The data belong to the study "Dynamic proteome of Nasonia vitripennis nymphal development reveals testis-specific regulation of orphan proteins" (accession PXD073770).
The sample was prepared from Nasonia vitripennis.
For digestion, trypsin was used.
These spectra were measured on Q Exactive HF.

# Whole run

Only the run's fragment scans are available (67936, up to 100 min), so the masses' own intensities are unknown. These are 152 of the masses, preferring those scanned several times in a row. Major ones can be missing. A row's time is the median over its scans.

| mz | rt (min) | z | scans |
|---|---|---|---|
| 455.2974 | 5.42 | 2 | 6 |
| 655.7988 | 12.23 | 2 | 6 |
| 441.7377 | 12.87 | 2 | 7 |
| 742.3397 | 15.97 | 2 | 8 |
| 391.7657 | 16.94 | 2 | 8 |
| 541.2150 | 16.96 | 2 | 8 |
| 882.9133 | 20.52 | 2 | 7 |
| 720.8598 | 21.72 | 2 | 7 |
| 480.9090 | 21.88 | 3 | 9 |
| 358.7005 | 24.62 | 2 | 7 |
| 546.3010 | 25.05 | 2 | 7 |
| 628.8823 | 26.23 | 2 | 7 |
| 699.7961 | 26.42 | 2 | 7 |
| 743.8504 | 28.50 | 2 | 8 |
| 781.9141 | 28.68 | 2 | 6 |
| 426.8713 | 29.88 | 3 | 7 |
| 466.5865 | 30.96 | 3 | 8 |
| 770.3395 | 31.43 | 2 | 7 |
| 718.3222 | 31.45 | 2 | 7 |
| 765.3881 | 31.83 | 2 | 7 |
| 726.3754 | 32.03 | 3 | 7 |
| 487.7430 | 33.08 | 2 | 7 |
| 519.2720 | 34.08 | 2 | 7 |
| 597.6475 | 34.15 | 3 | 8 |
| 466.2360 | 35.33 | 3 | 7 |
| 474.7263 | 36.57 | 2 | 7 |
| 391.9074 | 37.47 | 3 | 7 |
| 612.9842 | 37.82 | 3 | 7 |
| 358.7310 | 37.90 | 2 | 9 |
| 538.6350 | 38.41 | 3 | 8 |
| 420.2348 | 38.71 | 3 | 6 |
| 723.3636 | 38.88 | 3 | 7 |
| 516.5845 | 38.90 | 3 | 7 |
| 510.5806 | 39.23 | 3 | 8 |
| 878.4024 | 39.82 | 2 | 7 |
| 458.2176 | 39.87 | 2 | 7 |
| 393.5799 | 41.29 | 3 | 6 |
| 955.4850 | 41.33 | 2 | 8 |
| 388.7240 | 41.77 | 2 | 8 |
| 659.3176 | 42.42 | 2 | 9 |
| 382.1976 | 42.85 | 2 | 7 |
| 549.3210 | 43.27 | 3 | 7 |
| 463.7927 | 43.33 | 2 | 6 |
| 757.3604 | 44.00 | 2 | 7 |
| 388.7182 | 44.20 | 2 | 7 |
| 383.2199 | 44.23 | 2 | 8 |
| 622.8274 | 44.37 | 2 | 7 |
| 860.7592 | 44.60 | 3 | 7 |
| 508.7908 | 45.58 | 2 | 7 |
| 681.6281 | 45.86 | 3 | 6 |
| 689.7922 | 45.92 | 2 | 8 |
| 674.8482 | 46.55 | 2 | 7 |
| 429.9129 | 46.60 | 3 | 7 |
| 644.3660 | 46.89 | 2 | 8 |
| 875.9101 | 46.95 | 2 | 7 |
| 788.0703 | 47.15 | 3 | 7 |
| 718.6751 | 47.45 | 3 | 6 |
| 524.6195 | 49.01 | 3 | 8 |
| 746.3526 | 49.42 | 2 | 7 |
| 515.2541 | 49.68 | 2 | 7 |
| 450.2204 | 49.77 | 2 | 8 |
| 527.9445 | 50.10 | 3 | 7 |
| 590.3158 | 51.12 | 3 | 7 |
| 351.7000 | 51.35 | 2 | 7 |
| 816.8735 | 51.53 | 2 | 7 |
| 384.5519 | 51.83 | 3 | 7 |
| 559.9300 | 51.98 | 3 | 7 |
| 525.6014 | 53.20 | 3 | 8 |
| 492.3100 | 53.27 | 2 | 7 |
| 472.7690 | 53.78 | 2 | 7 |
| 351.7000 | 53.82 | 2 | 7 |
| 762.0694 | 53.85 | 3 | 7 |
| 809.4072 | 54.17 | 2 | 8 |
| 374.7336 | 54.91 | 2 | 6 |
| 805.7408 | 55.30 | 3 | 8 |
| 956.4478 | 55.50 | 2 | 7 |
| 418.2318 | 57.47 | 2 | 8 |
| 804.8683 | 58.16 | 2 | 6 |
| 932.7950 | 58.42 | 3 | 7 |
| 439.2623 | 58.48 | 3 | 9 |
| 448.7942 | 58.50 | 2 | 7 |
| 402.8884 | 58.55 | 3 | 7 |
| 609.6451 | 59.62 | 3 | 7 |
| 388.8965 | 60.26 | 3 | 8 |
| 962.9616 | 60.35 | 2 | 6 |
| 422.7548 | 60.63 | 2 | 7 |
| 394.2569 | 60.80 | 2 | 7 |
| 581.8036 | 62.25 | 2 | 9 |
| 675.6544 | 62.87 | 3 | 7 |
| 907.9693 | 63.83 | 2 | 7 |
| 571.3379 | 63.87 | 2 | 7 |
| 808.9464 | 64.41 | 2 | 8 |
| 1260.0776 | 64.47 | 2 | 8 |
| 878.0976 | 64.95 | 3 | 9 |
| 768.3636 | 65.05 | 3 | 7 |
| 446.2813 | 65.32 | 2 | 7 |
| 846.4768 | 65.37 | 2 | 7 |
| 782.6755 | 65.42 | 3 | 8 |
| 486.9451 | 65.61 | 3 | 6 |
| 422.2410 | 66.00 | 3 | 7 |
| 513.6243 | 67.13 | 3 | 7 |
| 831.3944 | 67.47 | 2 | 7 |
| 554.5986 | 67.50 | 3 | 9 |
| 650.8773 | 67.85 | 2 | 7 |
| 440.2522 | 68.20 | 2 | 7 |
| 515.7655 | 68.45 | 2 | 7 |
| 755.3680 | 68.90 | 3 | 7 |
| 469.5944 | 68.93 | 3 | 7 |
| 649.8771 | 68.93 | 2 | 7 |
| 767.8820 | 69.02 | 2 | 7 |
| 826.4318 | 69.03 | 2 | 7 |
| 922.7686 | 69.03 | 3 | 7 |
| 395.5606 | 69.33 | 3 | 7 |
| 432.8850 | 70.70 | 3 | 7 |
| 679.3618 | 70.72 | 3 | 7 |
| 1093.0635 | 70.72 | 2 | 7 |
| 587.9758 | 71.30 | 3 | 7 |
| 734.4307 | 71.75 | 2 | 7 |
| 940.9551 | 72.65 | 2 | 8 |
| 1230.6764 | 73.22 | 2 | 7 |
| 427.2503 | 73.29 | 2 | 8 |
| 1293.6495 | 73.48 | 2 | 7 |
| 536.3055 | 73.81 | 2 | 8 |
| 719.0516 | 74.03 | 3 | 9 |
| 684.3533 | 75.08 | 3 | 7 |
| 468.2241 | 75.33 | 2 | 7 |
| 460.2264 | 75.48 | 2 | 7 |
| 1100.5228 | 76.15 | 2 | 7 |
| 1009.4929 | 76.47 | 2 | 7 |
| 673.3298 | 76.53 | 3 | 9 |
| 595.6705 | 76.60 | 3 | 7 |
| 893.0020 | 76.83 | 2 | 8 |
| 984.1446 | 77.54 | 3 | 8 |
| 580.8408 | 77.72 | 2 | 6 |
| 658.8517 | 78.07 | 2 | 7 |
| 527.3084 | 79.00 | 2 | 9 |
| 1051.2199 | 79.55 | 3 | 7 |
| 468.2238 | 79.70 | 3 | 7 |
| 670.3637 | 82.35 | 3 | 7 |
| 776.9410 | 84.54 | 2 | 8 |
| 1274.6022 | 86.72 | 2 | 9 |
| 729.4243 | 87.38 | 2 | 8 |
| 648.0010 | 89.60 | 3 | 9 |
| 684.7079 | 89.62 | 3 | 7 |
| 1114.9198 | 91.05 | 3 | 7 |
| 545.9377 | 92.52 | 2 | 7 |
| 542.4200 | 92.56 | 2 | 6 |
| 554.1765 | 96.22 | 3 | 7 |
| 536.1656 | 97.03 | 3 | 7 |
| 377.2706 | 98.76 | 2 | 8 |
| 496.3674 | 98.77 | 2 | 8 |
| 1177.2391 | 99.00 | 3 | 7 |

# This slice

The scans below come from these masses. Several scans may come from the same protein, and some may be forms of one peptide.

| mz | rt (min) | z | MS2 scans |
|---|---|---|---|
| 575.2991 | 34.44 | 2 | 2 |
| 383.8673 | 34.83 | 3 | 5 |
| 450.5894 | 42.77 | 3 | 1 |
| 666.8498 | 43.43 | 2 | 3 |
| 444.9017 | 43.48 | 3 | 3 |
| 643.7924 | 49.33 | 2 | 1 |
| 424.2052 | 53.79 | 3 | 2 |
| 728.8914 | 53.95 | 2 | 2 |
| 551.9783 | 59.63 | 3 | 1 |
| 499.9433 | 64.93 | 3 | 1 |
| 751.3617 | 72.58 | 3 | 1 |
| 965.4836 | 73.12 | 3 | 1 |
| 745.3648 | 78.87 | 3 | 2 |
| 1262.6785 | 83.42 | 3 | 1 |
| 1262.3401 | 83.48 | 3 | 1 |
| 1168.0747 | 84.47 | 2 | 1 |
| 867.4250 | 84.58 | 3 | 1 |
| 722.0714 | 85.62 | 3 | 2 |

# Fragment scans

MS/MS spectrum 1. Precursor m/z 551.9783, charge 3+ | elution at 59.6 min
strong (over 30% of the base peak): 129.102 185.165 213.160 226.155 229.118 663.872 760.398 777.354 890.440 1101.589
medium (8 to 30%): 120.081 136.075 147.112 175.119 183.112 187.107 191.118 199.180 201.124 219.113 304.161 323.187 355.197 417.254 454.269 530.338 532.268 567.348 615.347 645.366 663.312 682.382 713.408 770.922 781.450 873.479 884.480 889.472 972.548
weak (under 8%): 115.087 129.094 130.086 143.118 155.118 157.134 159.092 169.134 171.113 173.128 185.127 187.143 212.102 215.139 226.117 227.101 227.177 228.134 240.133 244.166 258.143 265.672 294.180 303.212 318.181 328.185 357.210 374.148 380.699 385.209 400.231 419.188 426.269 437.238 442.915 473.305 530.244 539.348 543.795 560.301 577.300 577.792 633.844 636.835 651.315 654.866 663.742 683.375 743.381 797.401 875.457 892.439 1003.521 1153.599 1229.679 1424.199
Marked peaks:
175.119	y1
303.212	y2
417.254	y3
530.338	y4
265.672	y4^2+
645.366	y5
323.187	y5^2+
760.398	y6
380.699	y6^2+
873.479	y7
437.238	y7^2+
972.548	y8
1101.589	y9
1229.679	y10
615.347	y10^2+
663.872	y11^2+
442.915	y11^3+
713.408	y12^2+
770.922	y13^2+
229.118	b2
328.185	b3
682.382	b6
781.450	b7
400.231	y3-17
743.381	y6-17
654.866	y11-18^2+
201.124	a2
226.155	int. PK
228.134	int. LN
240.133	int. KE-18
258.143	int. KE
355.197	int. PKE
357.210	int. KEV
454.269	int. VPKE
567.348	int. PKEVI
Assignment: IDVPKEVIDDLNKR
Assignment confidence: secure, 99%
Protein: Epoxide hydrolase (EH1, B3U0E6)
Probable second peptide in the scan: VLINMIDER, 2+, precursor 551.80. Ions: b2 213.160, y2 304.161, y3 419.188, y4 532.268, y5 663.312, y6 777.354, y7 890.440, y8 1003.521

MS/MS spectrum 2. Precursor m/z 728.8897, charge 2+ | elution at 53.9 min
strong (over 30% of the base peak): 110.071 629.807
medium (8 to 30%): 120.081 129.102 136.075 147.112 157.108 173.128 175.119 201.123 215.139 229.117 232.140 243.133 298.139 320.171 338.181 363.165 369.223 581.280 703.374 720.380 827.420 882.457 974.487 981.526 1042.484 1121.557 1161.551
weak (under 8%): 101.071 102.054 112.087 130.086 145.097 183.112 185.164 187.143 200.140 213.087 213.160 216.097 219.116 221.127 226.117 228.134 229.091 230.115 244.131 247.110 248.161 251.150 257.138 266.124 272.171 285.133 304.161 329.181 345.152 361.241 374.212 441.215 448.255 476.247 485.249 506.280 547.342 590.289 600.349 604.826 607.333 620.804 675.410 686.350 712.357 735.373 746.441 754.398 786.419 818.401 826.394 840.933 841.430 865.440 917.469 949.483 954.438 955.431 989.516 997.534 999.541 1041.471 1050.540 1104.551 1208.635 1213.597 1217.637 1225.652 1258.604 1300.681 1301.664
Marked peaks:
175.119	y1
272.171	y2
369.223	y3
506.280	y4
607.333	y5
754.398	y6
882.457	y7
981.526	y8
1208.635	y10
604.826	y10^2+
363.165	b3
476.247	b4
703.374	b6
157.108	y1-18
345.152	b3-18
686.350	b6-17
221.127	a2
448.255	a4
720.380	parent-17^2+
329.181	int. TNL
101.071	imm(Q)
110.071	imm(H)
112.087	imm(R-17)
120.081	imm(F)
Assignment: FTNLVQFTHPPR
Assignment confidence: secure, 99%
Protein: Epoxide hydrolase (EH1, B3U0E6)
Probable second peptide in the scan: SIHFGVDLSEAQR, 2+, precursor 729.87. Ions: b2 201.123, b3 338.181, y3 374.212, b4 485.249, y5 590.289, y7 818.401, y8 917.469, y9 974.487, y10 1121.557

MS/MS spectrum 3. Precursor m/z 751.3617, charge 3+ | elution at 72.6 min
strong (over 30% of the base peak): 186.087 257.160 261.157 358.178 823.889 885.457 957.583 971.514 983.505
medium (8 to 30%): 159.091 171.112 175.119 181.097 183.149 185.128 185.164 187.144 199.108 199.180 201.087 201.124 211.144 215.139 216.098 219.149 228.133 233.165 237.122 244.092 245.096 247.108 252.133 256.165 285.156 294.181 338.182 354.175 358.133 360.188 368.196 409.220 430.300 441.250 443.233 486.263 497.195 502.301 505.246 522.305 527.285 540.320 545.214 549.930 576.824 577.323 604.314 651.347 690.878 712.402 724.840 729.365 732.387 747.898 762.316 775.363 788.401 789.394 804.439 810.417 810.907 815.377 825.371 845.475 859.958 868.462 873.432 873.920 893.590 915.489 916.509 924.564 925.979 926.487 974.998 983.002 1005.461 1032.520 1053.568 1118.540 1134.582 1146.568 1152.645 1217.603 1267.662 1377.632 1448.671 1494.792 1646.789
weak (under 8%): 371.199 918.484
Marked peaks:
175.119	y1
338.182	y2
409.220	y3
522.305	y4
651.347	y5
788.401	y6
885.457	y7
443.233	y7^2+
1032.520	y8
1146.568	y9
1217.603	y10
1377.632	y11
1448.671	y12
724.840	y12^2+
775.363	y13^2+
1646.789	y14
823.889	y14^2+
873.432	y15^2+
245.096	b2
358.178	b3
505.246	b4
604.314	b5
815.377	y14-17^2+
181.097	b2-64
294.181	b3-64
441.250	b4-64
540.320	b5-64
729.365	parent-64^3+
Assignment: M(+15.99)PIFVPTAC(+57.02)ANFPHELAYR via the M+2 peak
Assignment confidence: probable, 90%
Protein: Epoxide hydrolase (EH1, B3U0E6)

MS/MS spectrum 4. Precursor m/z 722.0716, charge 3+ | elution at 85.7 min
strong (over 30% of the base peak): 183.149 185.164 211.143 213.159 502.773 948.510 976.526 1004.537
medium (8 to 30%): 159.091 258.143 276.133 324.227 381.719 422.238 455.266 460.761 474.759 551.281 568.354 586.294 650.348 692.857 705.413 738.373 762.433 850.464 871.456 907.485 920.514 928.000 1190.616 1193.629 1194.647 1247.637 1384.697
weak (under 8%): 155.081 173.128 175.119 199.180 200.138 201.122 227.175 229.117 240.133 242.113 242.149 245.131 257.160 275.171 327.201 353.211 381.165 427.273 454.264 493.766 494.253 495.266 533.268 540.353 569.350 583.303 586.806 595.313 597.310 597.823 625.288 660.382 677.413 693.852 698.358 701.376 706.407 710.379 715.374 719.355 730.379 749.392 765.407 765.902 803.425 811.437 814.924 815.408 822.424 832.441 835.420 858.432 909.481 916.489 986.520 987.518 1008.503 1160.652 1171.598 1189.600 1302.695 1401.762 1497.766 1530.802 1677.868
Marked peaks:
275.171	y2
422.238	y3
551.281	y4
650.348	y5
850.464	y7
907.485	y8
1004.537	y9
502.773	y9^2+
1190.616	y10
1247.637	y11
1384.697	y12
692.857	y12^2+
749.392	y13^2+
871.456	y15^2+
928.000	y16^2+
976.526	y17^2+
213.159	b2
1160.652	b10
1401.762	b13
257.160	y2-18
258.143	y2-17
533.268	y4-18
986.520	y9-18
987.518	y9-17
493.766	y9-18^2+
586.806	y10-18^2+
185.164	a2
155.081	int. PG
173.128	int. SI-28
183.149	int. LP-28
199.180	int. LL-28
201.122	int. SI
211.143	int. LP
227.175	int. LL
229.117	int. VE
242.113	int. PGS
245.131	int. LM
276.133	int. FQ
324.227	int. LPL
381.165	int. HGW
454.264	int. PGSIV
455.266	int. PLLM
494.253	int. LHGW
568.354	int. PLLML
583.303	int. PGSIVE
705.413	int. PLLMLH
159.091	imm(W)
Assignment: VLPLLMLHGWPGSIVEFQK
Assignment confidence: secure, 99%
Protein: Epoxide hydrolase (EH1, B3U0E6)

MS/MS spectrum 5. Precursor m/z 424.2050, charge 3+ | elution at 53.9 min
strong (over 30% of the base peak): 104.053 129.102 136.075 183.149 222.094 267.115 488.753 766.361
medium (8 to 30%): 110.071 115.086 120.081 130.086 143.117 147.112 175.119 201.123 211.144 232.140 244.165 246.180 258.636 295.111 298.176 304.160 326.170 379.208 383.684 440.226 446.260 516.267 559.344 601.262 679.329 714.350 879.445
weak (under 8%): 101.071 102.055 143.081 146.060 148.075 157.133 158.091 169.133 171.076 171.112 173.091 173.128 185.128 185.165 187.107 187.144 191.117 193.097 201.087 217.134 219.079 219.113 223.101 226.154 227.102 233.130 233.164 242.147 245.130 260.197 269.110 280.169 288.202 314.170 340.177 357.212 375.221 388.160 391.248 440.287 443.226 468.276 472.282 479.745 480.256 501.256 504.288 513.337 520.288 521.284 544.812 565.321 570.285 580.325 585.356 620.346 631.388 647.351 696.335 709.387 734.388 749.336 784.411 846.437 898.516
Marked peaks:
175.119	y1
232.140	y2
379.208	y3
516.267	y4
258.636	y4^2+
679.329	y5
766.361	y6
383.684	y6^2+
879.445	y7
440.226	y7^2+
488.753	y8^2+
326.170	y8^3+
570.285	y9^2+
295.111	b2
158.091	y1-17
749.336	y6-17
479.745	y8-18^2+
267.115	a2
173.128	int. LS-28
183.149	int. PL-28
201.123	int. LS
211.144	int. PL
298.176	int. PLS
388.160	int. SYH
104.053	imm(M)
110.071	imm(H)
120.081	imm(F)
136.075	imm(Y)
Assignment: MYPLSYHFGR
Assignment confidence: secure, 99%
Protein: Epoxide hydrolase (EH1, B3U0E6)
Probable second peptide in the scan: DMKPELLAEVK, 3+, precursor 424.90. Ions: y1 147.112, y2 246.180, y3 375.221, y4 446.260, y5 559.344, b5 601.262, b6 714.350, y8 898.516

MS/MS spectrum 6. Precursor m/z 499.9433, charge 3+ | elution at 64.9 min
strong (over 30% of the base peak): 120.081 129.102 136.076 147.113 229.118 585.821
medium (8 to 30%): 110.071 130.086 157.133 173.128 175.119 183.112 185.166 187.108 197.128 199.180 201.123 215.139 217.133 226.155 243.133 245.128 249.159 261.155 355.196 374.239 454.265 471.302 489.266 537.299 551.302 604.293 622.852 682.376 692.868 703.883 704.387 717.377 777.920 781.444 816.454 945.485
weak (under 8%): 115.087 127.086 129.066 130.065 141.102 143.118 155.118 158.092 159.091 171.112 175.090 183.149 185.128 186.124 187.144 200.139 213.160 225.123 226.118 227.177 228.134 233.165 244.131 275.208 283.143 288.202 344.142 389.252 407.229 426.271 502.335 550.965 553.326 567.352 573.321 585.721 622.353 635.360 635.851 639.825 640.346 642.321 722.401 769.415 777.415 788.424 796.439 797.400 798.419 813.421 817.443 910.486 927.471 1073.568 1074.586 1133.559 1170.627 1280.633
Compared with scan 1, this peptide measures about 156.11 Da lighter. Shared peaks include that scan's b2, b6 and b7. Moved by the same mass: scan 1's y2 to 147.113 (y1 here), y3 to 261.155 (y2 here), y4 to 374.239 (y3 here), y5 to 489.266 (y4 here), y6 to 604.293 (y5 here).
Marked peaks:
147.113	y1
261.155	y2
374.239	y3
489.266	y4
604.293	y5
717.377	y6
945.485	y8
537.299	y9^2+
1170.627	y10
585.821	y10^2+
635.360	y11^2+
692.868	y12^2+
229.118	b2
682.376	b6
781.444	b7
129.102	y1-18
130.086	y1-17
244.131	y2-17
927.471	y8-18
407.229	b4-18
201.123	a2
344.142	int. IDD
355.196	int. PKE
454.265	int. VPKE
567.352	int. PKEVI
Assignment: IDVPKEVIDDLNK
Assignment confidence: secure, 99%
Protein: Epoxide hydrolase (EH1, B3U0E6)

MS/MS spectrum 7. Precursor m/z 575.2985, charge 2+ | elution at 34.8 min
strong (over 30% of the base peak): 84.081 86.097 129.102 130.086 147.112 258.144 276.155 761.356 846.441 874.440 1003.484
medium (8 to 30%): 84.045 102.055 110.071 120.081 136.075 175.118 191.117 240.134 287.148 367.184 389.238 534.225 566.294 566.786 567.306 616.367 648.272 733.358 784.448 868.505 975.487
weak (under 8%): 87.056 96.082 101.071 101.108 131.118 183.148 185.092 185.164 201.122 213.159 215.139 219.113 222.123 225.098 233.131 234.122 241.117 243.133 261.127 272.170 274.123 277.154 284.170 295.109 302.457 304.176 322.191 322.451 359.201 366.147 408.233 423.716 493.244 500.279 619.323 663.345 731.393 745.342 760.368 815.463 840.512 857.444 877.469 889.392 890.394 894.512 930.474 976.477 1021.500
Marked peaks:
147.112	y1
276.155	y2
389.238	y3
616.367	y6
731.393	y7
423.716	y8^2+
304.176	b2
534.225	b4
648.272	b6
761.356	b7
874.440	b8
1003.484	b9
129.102	y1-18
130.086	y1-17
258.144	y2-18
287.148	b2-17
493.244	b9-18^2+
733.358	a7
846.441	a8
975.487	a9
566.294	parent-18^2+
566.786	parent-17^2+
215.139	int. LE-28
243.133	int. LE
84.045	imm(E-18)
84.081	imm(K-17)
86.097	imm(L/I)
101.108	imm(K)
102.055	imm(E)
120.081	imm(F)
Assignment: FRDDGGLLEK
Assignment confidence: secure, 99%
Protein: Epoxide hydrolase (EH1, B3U0E6)

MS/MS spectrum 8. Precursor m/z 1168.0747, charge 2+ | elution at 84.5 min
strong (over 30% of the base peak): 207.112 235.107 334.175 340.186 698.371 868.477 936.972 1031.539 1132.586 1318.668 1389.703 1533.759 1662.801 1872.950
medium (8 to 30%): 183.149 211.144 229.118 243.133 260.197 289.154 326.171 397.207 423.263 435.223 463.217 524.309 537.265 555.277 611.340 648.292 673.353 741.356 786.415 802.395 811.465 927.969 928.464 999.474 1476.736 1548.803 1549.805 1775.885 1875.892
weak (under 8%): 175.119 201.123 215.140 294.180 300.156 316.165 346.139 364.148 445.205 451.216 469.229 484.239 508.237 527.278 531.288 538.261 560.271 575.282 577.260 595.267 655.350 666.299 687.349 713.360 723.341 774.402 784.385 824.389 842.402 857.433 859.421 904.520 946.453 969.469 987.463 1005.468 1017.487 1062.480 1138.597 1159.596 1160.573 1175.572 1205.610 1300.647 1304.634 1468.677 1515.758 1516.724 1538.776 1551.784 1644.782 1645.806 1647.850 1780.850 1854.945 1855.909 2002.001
Marked peaks:
260.197	y2
423.263	y3
524.309	y4
611.340	y5
698.371	y6
868.477	y8
1031.539	y9
1132.586	y10
1318.668	y11
1389.703	y12
1476.736	y13
1533.759	y14
1662.801	y15
1775.885	y16
1872.950	y17
936.972	y17^2+
235.107	b2
334.175	b3
463.217	b4
560.271	b5
673.353	b6
802.395	b7
859.421	b8
946.453	b9
1017.487	b10
1300.647	y11-18
1515.758	y14-18
1516.724	y14-17
1644.782	y15-18
1855.909	y17-17
927.969	y17-18^2+
928.464	y17-17^2+
316.165	b3-18
445.205	b4-18
655.350	b6-18
784.385	b7-18
999.474	b10-18
207.112	a2
435.223	a4
774.402	a7
183.149	int. PL-28
201.123	int. IS
211.144	int. PL
215.140	int. LE-28
229.118	int. VE
243.133	int. LE
300.156	int. LEG
326.171	int. VEP
340.186	int. EPL
397.207	int. PLEG
469.229	int. EPLE
484.239	int. PLEGS
555.277	int. PLEGSA
Assignment: SFVEPLEGSAWTYGISSTYLK
Assignment confidence: secure, 99%
Protein: Epoxide hydrolase (EH1, B3U0E6)

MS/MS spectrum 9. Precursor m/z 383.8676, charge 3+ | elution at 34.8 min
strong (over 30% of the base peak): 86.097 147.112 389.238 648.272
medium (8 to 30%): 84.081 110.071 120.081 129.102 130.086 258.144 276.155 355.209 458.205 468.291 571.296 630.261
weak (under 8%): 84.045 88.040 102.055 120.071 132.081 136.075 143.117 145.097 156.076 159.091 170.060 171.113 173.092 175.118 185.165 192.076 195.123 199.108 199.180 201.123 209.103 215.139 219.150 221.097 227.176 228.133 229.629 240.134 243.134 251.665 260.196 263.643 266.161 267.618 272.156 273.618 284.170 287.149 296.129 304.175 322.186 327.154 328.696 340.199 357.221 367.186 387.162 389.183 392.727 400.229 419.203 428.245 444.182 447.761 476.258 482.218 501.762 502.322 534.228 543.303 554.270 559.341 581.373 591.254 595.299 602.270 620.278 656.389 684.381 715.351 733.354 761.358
Same neutral mass as scan 7, at another charge and at about the same time. Recurring here: scan 7's b2, b4, b6, b7, y1, y2 and y3.
Marked peaks:
147.112	y1
276.155	y2
389.238	y3
195.123	y3^2+
502.322	y4
251.665	y4^2+
559.341	y5
501.762	y9^2+
304.175	b2
419.203	b3
534.228	b4
267.618	b4^2+
591.254	b5
296.129	b5^2+
648.272	b6
761.358	b7
129.102	y1-18
130.086	y1-17
258.144	y2-18
287.149	b2-17
630.261	b6-18
620.278	a6
143.117	int. GL-28
171.113	int. GL
199.180	int. LL-28
215.139	int. LE-28
227.176	int. LL
228.133	int. GGL
243.134	int. LE
387.162	int. RDD
444.182	int. RDDG
84.045	imm(E-18)
84.081	imm(K-17)
86.097	imm(L/I)
88.040	imm(D)
102.055	imm(E)
120.081	imm(F)
Assignment: FRDDGGLLEK
Assignment confidence: secure, 99%
Protein: Epoxide hydrolase (EH1, B3U0E6)
Probable second peptide in the scan: WRDIILAHK, 3+, precursor 384.56. Ions: y2 284.170, y3 355.209, y4 468.291, b4 571.296, y5 581.373, b5 684.381

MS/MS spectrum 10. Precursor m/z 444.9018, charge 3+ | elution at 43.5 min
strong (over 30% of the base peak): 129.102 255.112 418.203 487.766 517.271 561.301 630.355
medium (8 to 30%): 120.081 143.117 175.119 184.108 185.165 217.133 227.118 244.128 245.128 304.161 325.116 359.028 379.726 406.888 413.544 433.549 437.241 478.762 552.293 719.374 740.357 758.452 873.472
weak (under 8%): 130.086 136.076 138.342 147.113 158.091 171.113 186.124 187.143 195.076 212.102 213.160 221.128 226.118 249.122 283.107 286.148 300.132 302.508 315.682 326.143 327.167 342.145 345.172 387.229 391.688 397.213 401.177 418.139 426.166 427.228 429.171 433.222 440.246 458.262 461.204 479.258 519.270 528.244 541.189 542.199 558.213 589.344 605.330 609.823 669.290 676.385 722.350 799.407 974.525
Marked peaks:
175.119	y1
304.161	y2
418.203	y3
517.271	y4
630.355	y5
315.682	y5^2+
758.452	y6
379.726	y6^2+
873.472	y7
437.241	y7^2+
974.525	y8
487.766	y8^2+
561.301	y9^2+
609.823	y10^2+
406.888	y10^3+
212.102	b2
158.091	y1-17
286.148	y2-18
401.177	y3-17
478.762	y8-18^2+
479.258	y8-17^2+
552.293	y9-18^2+
195.076	b2-17
342.145	b3-17
558.213	b5-17
184.108	a2
185.165	int. LV-28
213.160	int. LV
217.133	int. PF-28
221.128	int. FT-28
244.128	int. DK
245.128	int. PF
249.122	int. FT
458.262	int. TDKL
461.204	int. PFTD
120.081	imm(F)
Assignment: NPFTDKLVNER
Assignment confidence: secure, 99%
Protein: Sodium/potassium-transporting ATPase subunit alpha (A0A7M7QCZ0)

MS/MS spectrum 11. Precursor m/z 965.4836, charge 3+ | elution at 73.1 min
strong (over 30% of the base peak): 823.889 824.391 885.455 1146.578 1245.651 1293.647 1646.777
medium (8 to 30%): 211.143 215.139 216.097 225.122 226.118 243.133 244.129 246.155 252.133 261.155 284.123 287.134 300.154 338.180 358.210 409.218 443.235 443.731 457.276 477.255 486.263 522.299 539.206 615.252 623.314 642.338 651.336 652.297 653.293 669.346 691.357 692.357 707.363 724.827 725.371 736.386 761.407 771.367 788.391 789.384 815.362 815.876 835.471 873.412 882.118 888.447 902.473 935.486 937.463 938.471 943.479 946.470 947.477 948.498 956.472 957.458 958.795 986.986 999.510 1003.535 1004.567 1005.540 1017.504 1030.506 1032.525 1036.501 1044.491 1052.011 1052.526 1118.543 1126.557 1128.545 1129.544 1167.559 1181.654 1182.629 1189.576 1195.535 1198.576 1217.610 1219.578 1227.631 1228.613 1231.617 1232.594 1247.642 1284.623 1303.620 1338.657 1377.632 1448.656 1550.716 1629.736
Marked peaks:
338.180	y2
409.218	y3
522.299	y4
651.336	y5
788.391	y6
885.455	y7
443.235	y7^2+
1032.525	y8
1217.610	y10
1377.632	y11
1448.656	y12
724.827	y12^2+
1646.777	y14
823.889	y14^2+
873.412	y15^2+
1052.011	y18^2+
1189.576	y20^2+
243.133	b2
300.154	b3
642.338	b6
789.384	b7
999.510	b9
1146.578	b10
1245.651	b11
1052.526	b19^2+
1128.545	y9-18
1629.736	y14-17
815.362	y14-17^2+
225.122	b2-18
771.367	b7-18
1129.544	b10-17
1181.654	b11-64
1227.631	b11-18
1228.613	b11-17
215.139	a2
958.795	parent-17^3+
211.143	int. PI
244.129	int. DK
358.210	int. PIF
457.276	int. PIFV
615.252	int. PTAC(+57.02)AN
824.391	y14^2+ isotope
Assignment: ELGVDKM(+15.99)PIFVPTAC(+57.02)ANFPHELAYR via the M+3 peak
Assignment confidence: secure, 99%
Protein: Epoxide hydrolase (EH1, B3U0E6)

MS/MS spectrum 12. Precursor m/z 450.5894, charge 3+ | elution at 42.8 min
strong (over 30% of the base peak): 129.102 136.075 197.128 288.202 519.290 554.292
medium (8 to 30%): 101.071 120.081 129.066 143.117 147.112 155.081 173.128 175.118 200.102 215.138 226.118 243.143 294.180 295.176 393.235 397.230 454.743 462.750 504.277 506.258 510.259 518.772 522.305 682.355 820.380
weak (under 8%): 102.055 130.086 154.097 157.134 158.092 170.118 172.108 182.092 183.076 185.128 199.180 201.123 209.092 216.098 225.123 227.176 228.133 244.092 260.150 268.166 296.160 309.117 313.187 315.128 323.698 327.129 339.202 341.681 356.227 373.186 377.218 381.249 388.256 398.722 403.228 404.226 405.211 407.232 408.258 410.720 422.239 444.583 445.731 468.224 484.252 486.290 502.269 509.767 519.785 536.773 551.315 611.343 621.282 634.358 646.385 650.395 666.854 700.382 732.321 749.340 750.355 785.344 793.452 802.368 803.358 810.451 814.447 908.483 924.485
Marked peaks:
147.112	y1
294.180	y2
422.239	y3
519.290	y4
260.150	y4^2+
682.355	y5
341.681	y5^2+
810.451	y6
924.485	y7
462.750	y7^2+
200.102	b2
313.187	b3
129.102	y1-18
130.086	y1-17
404.226	y3-18
405.211	y3-17
502.269	y4-17
182.092	b2-18
183.076	b2-17
295.176	b3-18
296.160	b3-17
408.258	b4-18
522.305	b5-18
650.395	b6-18
814.447	b7-17
407.232	b7-18^2+
519.785	b9-18^2+
101.071	a1
172.108	a2
444.583	parent-18^3+
356.227	int. LNK
373.186	int. PQF
120.081	imm(F)
136.075	imm(Y)
Assignment: QALLNKYPQFK
Assignment confidence: secure, 99%
Protein: Epoxide hydrolase (EH1, B3U0E6)

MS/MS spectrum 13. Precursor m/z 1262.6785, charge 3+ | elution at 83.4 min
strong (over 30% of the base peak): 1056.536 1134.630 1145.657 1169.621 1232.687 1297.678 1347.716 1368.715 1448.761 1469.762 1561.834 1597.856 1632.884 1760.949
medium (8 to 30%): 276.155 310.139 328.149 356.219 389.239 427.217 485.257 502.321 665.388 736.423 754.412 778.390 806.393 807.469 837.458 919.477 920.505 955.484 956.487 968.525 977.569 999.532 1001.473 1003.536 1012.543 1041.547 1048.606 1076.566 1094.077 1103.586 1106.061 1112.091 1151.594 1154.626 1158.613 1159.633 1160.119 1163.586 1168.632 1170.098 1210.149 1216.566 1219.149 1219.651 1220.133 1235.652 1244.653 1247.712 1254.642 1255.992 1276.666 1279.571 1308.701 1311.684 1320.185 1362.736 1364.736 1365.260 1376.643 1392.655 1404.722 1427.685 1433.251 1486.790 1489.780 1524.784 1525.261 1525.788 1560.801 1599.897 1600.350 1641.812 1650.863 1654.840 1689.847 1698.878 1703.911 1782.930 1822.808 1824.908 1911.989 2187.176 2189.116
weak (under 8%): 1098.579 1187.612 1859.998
Marked peaks:
276.155	y2
389.239	y3
502.321	y4
665.388	y5
736.423	y6
807.469	y7
977.569	y9
1048.606	y10
1145.657	y11
1232.687	y12
1347.716	y13
1448.761	y14
1561.834	y15
1632.884	y16
1703.911	y17
1760.949	y18
1859.998	y19
2187.176	y22
1094.077	y22^2+
1364.736	y27^2+
356.219	b3
485.257	b4
806.393	b7
919.477	b8
1056.536	b9
1169.621	b10
1297.678	b11
1368.715	b12
1469.762	b13
1597.856	b14
1012.543	b18^2+
1076.566	b20^2+
1112.091	b21^2+
1168.632	b22^2+
1219.149	b23^2+
1276.666	b24^2+
1320.185	b25^2+
1524.784	b30^2+
1235.652	y25-17^2+
1003.536	b18-18^2+
1103.586	b21-17^2+
1159.633	b22-18^2+
1160.119	b22-17^2+
1210.149	b23-18^2+
1311.684	b25-17^2+
1255.992	parent-18^3+
310.139	int. PET-18
328.149	int. PET
427.217	int. PETV
1219.651	b23^2+ isotope
Assignment: LIEETGYLHIQATKPETVGAALTDSPAGLAAYILEK via the M+2 peak
Assignment confidence: secure, 99%
Protein: Epoxide hydrolase (EH1, B3U0E6)

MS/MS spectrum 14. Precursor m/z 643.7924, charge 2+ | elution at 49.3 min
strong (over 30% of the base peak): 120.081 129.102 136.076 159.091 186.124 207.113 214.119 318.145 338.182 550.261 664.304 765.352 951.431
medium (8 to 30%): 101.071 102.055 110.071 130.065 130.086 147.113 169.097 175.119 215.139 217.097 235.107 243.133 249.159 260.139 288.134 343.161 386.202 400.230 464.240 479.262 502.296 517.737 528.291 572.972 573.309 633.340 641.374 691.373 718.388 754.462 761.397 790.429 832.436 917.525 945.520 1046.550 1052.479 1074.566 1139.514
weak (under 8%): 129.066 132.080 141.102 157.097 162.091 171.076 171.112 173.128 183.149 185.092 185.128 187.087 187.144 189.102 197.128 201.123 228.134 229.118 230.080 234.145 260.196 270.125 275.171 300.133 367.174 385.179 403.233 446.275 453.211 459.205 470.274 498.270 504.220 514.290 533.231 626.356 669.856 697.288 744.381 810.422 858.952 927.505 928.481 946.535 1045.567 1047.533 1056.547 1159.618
Marked peaks:
175.119	y1
338.182	y2
453.211	y3
550.261	y4
664.304	y5
765.352	y6
951.431	y7
1052.479	y8
1139.514	y9
235.107	b2
533.231	y4-17
517.737	y8-18^2+
217.097	b2-18
318.145	b3-18
504.220	b4-18
207.113	a2
260.139	int. TW-28
270.125	int. TW-18
288.134	int. TW
120.081	imm(F)
136.076	imm(Y)
159.091	imm(W)
Assignment: FSTWTNPDYR
Assignment confidence: secure, 99%
Protein: Epoxide hydrolase (EH1, B3U0E6)
Probable second peptide in the scan: NVELAQMVQQK, 2+, precursor 644.34. Ions: y1 147.113, b2 214.119, y2 275.171, b3 343.161, y3 403.233, y4 502.296, y5 633.340, y6 761.397, y7 832.436, y8 945.520, y9 1074.566

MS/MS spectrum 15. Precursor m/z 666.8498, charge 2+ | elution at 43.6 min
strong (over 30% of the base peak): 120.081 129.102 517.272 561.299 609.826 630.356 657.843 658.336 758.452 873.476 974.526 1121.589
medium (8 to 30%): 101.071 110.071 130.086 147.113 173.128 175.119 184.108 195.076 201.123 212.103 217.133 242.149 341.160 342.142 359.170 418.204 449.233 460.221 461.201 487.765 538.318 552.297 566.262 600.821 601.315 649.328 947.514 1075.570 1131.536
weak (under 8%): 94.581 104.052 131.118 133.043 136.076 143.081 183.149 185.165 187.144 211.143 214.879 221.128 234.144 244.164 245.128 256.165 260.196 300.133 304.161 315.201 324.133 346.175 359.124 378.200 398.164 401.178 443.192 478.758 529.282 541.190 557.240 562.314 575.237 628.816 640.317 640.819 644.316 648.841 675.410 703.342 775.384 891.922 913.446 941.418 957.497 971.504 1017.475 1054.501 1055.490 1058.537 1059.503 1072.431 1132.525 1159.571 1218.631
Same neutral mass as scan 10, at another charge and at about the same time. Shared peaks include scan 10's y4, y5, y6, y7, y8, y8^2+, y9^2+ and y10^2+.
Marked peaks:
175.119	y1
304.161	y2
418.204	y3
517.272	y4
630.356	y5
758.452	y6
873.476	y7
974.526	y8
487.765	y8^2+
1121.589	y9
561.299	y9^2+
609.826	y10^2+
212.103	b2
359.170	b3
460.221	b4
703.342	b6
401.178	y3-17
957.497	y8-17
478.758	y8-18^2+
552.297	y9-18^2+
600.821	y10-18^2+
601.315	y10-17^2+
195.076	b2-17
341.160	b3-18
342.142	b3-17
443.192	b4-17
557.240	b5-18
184.108	a2
657.843	parent-18^2+
658.336	parent-17^2+
217.133	int. PF-28
245.128	int. PF
346.175	int. PFT
461.201	int. PFTD
120.081	imm(F)
Assignment: NPFTDKLVNER
Assignment confidence: secure, 99%
Protein: Sodium/potassium-transporting ATPase subunit alpha (A0A7M7QCZ0)

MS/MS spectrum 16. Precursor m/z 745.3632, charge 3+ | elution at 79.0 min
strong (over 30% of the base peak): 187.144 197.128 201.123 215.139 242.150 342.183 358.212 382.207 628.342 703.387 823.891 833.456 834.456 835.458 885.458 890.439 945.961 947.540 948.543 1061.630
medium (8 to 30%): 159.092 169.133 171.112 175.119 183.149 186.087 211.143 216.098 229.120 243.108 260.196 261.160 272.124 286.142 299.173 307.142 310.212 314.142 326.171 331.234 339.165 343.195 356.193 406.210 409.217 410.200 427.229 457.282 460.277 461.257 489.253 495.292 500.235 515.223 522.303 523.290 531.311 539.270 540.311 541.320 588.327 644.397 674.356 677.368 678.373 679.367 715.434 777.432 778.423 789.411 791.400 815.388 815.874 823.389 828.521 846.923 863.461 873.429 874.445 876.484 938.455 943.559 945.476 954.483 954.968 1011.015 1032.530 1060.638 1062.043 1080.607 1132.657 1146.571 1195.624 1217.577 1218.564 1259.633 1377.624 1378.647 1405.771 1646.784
Marked peaks:
175.119	y1
409.217	y3
522.303	y4
326.171	y5^2+
885.458	y7
1032.530	y8
1146.571	y9
1377.624	y11
1646.784	y14
823.891	y14^2+
873.429	y15^2+
342.183	b3
489.253	b4
588.327	b5
815.388	y14-17^2+
938.455	y16-17^2+
461.257	a4
Assignment: MPIFVPTAC(+57.02)ANFPHELAYR
Assignment confidence: probable, 90%
Protein: Epoxide hydrolase (EH1, B3U0E6)
Probable second peptide in the scan: ITIQSDGDPIDHDLALAEAIK, 3+, precursor 745.73. Ions: b2 215.139, y2 260.196, y3 331.234, y4 460.277, y5 531.311, y6 644.397, y7 715.434, y8 828.521, y10 1080.607, y11 1195.624, y13 1405.771

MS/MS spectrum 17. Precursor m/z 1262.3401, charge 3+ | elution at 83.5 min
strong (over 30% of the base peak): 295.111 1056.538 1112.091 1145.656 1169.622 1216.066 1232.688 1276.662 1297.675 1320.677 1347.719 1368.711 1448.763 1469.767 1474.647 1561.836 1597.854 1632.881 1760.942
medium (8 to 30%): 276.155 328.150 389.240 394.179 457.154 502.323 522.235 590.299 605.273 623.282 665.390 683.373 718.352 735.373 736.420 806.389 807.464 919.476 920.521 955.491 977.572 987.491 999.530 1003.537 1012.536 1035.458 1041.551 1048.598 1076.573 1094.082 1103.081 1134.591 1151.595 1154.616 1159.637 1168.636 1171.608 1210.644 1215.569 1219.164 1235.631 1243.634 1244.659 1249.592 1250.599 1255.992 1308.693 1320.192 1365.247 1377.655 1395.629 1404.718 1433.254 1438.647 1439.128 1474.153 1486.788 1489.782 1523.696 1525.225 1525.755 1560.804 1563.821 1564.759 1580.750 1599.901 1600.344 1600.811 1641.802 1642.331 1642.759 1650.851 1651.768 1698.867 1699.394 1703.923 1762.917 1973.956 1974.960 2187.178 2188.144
Marked peaks:
276.155	y2
389.240	y3
502.323	y4
665.390	y5
736.420	y6
807.464	y7
977.572	y9
1048.598	y10
1145.656	y11
1232.688	y12
1347.719	y13
1448.763	y14
1561.836	y15
1632.881	y16
1703.923	y17
1760.942	y18
2187.178	y22
1094.082	y22^2+
1433.254	y28^2+
806.389	b7
919.476	b8
1056.538	b9
1169.622	b10
1297.675	b11
1368.711	b12
1469.767	b13
735.373	b13^2+
1597.854	b14
1012.536	b18^2+
1076.573	b20^2+
1112.091	b21^2+
1168.636	b22^2+
1219.164	b23^2+
1276.662	b24^2+
1320.192	b25^2+
1151.595	b10-18
1003.537	b18-18^2+
1103.081	b21-18^2+
1159.637	b22-18^2+
1210.644	b23-17^2+
1255.992	parent-18^3+
328.150	int. PET
Assignment: LIEETGYLHIQATKPETVGAALTDSPAGLAAYILEK via the M+1 peak
Assignment confidence: secure, 99%
Protein: Epoxide hydrolase (EH1, B3U0E6)

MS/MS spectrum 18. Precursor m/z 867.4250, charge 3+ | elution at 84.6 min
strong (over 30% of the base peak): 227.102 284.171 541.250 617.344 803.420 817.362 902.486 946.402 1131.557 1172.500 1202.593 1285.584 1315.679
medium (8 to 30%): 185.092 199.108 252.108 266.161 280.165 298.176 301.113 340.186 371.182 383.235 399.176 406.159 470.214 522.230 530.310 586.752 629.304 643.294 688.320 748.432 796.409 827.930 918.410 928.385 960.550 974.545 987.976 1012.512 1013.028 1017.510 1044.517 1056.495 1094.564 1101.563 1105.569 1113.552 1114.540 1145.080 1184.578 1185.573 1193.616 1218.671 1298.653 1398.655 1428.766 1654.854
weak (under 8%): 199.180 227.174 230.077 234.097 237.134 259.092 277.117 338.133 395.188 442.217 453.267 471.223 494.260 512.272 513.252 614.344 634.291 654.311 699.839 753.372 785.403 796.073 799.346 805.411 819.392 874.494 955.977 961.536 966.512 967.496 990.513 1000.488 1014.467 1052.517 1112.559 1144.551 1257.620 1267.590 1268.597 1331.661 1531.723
Marked peaks:
284.171	y2
383.235	y3
530.310	y4
617.344	y5
803.420	y6
902.486	y7
1017.510	y8
1131.557	y9
1202.593	y10
1315.679	y11
1428.766	y12
1654.854	y14
827.930	y14^2+
252.108	b3
399.176	b4
470.214	b5
541.250	b6
688.320	b7
817.362	b8
946.402	b9
522.230	b10^2+
1172.500	b11
586.752	b11^2+
1285.584	b12
643.294	b12^2+
1398.655	b13
699.839	b13^2+
266.161	y2-18
785.403	y6-18
1000.488	y8-17
1113.552	y9-18
1114.540	y9-17
1184.578	y10-18
1185.573	y10-17
1298.653	y11-17
234.097	b3-18
799.346	b8-18
928.385	b9-18
634.291	b12-18^2+
371.182	a4
442.217	a5
513.252	a6
918.410	a9
199.108	int. EP-28
199.180	int. LL-28
227.102	int. EP
227.174	int. LL
230.077	int. ND
237.134	int. VH
259.092	int. EE
277.117	int. FE
301.113	int. AND
340.186	int. PEL
406.159	int. FEE
453.267	int. PELL
Assignment: GGHFAAFEEPELLANDVWSFVHK
Assignment confidence: secure, 99%
Protein: Epoxide hydrolase (EH1, B3U0E6)

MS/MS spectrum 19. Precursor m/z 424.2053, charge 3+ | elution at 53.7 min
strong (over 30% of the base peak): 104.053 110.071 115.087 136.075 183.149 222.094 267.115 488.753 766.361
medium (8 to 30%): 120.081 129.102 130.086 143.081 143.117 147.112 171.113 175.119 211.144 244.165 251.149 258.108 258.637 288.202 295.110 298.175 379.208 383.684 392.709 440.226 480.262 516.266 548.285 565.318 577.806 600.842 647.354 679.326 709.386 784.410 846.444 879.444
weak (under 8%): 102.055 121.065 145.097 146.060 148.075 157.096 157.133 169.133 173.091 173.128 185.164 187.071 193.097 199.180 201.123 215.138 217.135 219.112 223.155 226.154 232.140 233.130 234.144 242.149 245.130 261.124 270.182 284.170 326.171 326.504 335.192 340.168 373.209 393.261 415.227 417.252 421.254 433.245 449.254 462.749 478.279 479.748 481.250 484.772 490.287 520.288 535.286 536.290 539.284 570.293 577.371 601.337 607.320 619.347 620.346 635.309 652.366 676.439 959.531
The same precursor as scan 5 and at about the same time. Shared peaks include that scan's y4^2+, y5, y6, y6^2+, y7, y7^2+, y8^2+ and y8^3+.
Marked peaks:
175.119	y1
232.140	y2
379.208	y3
516.266	y4
258.637	y4^2+
679.326	y5
340.168	y5^2+
766.361	y6
383.684	y6^2+
879.444	y7
440.226	y7^2+
488.753	y8^2+
326.171	y8^3+
295.110	b2
479.748	y8-18^2+
267.115	a2
173.128	int. LS-28
183.149	int. PL-28
201.123	int. LS
211.144	int. PL
261.124	int. YP
298.175	int. PLS
104.053	imm(M)
110.071	imm(H)
120.081	imm(F)
136.075	imm(Y)
326.504	y8^3+ isotope
Assignment: MYPLSYHFGR
Assignment confidence: secure, 99%
Protein: Epoxide hydrolase (EH1, B3U0E6)
Probable second peptide in the scan: AAGILHGLGFTSK, 3+, precursor 424.57. Ions: b2 143.081, y1 147.112, y2 234.144, y3 335.192, y5 539.284, b7 620.346, y6 652.366, y7 709.386, y8 846.444, y9 959.531

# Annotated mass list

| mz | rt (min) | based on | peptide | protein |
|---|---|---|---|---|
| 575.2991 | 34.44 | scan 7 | FRDDGGLLEK | EH1 |
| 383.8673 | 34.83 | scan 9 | FRDDGGLLEK | EH1 |
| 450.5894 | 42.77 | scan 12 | QALLNKYPQFK | EH1 |
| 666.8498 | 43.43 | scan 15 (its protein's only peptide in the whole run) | NPFTDKLVNER | Sodium/potassium-transporting ATPase subunit alpha (A0A7M7QCZ0) (rests on one peptide) |
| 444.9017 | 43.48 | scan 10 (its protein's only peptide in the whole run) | NPFTDKLVNER | Sodium/potassium-transporting ATPase subunit alpha (A0A7M7QCZ0) (rests on one peptide) |
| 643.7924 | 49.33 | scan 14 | FSTWTNPDYR | EH1 |
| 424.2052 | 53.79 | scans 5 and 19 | MYPLSYHFGR | EH1 |
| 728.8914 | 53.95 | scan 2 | FTNLVQFTHPPR | EH1 |
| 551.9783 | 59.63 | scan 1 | IDVPKEVIDDLNKR | EH1 |
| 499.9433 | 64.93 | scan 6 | IDVPKEVIDDLNK | EH1 |
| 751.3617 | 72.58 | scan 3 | M(+15.99)PIFVPTAC(+57.02)ANFPHELAYR via the M+2 peak | EH1 |
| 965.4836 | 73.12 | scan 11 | ELGVDKM(+15.99)PIFVPTAC(+57.02)ANFPHELAYR via the M+3 peak | EH1 |
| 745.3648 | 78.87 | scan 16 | MPIFVPTAC(+57.02)ANFPHELAYR | EH1 |
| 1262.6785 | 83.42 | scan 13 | LIEETGYLHIQATKPETVGAALTDSPAGLAAYILEK via the M+2 peak | EH1 |
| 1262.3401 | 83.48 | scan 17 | LIEETGYLHIQATKPETVGAALTDSPAGLAAYILEK via the M+1 peak | EH1 |
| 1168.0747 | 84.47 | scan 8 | SFVEPLEGSAWTYGISSTYLK | EH1 |
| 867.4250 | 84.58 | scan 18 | GGHFAAFEEPELLANDVWSFVHK | EH1 |
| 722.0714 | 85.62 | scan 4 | VLPLLMLHGWPGSIVEFQK | EH1 |

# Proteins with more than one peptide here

- Scans 1, 2, 3, 4, 5, 6, 7, 8, 9, 11, 12, 13, 14, 16, 17, 18 and 19: 13 peptides of Epoxide hydrolase (EH1, B3U0E6). These scans cover residues 52-65, 71-91, 107-117, 142-160, 279-344, 380-404 and 413-447 of its 470 residues.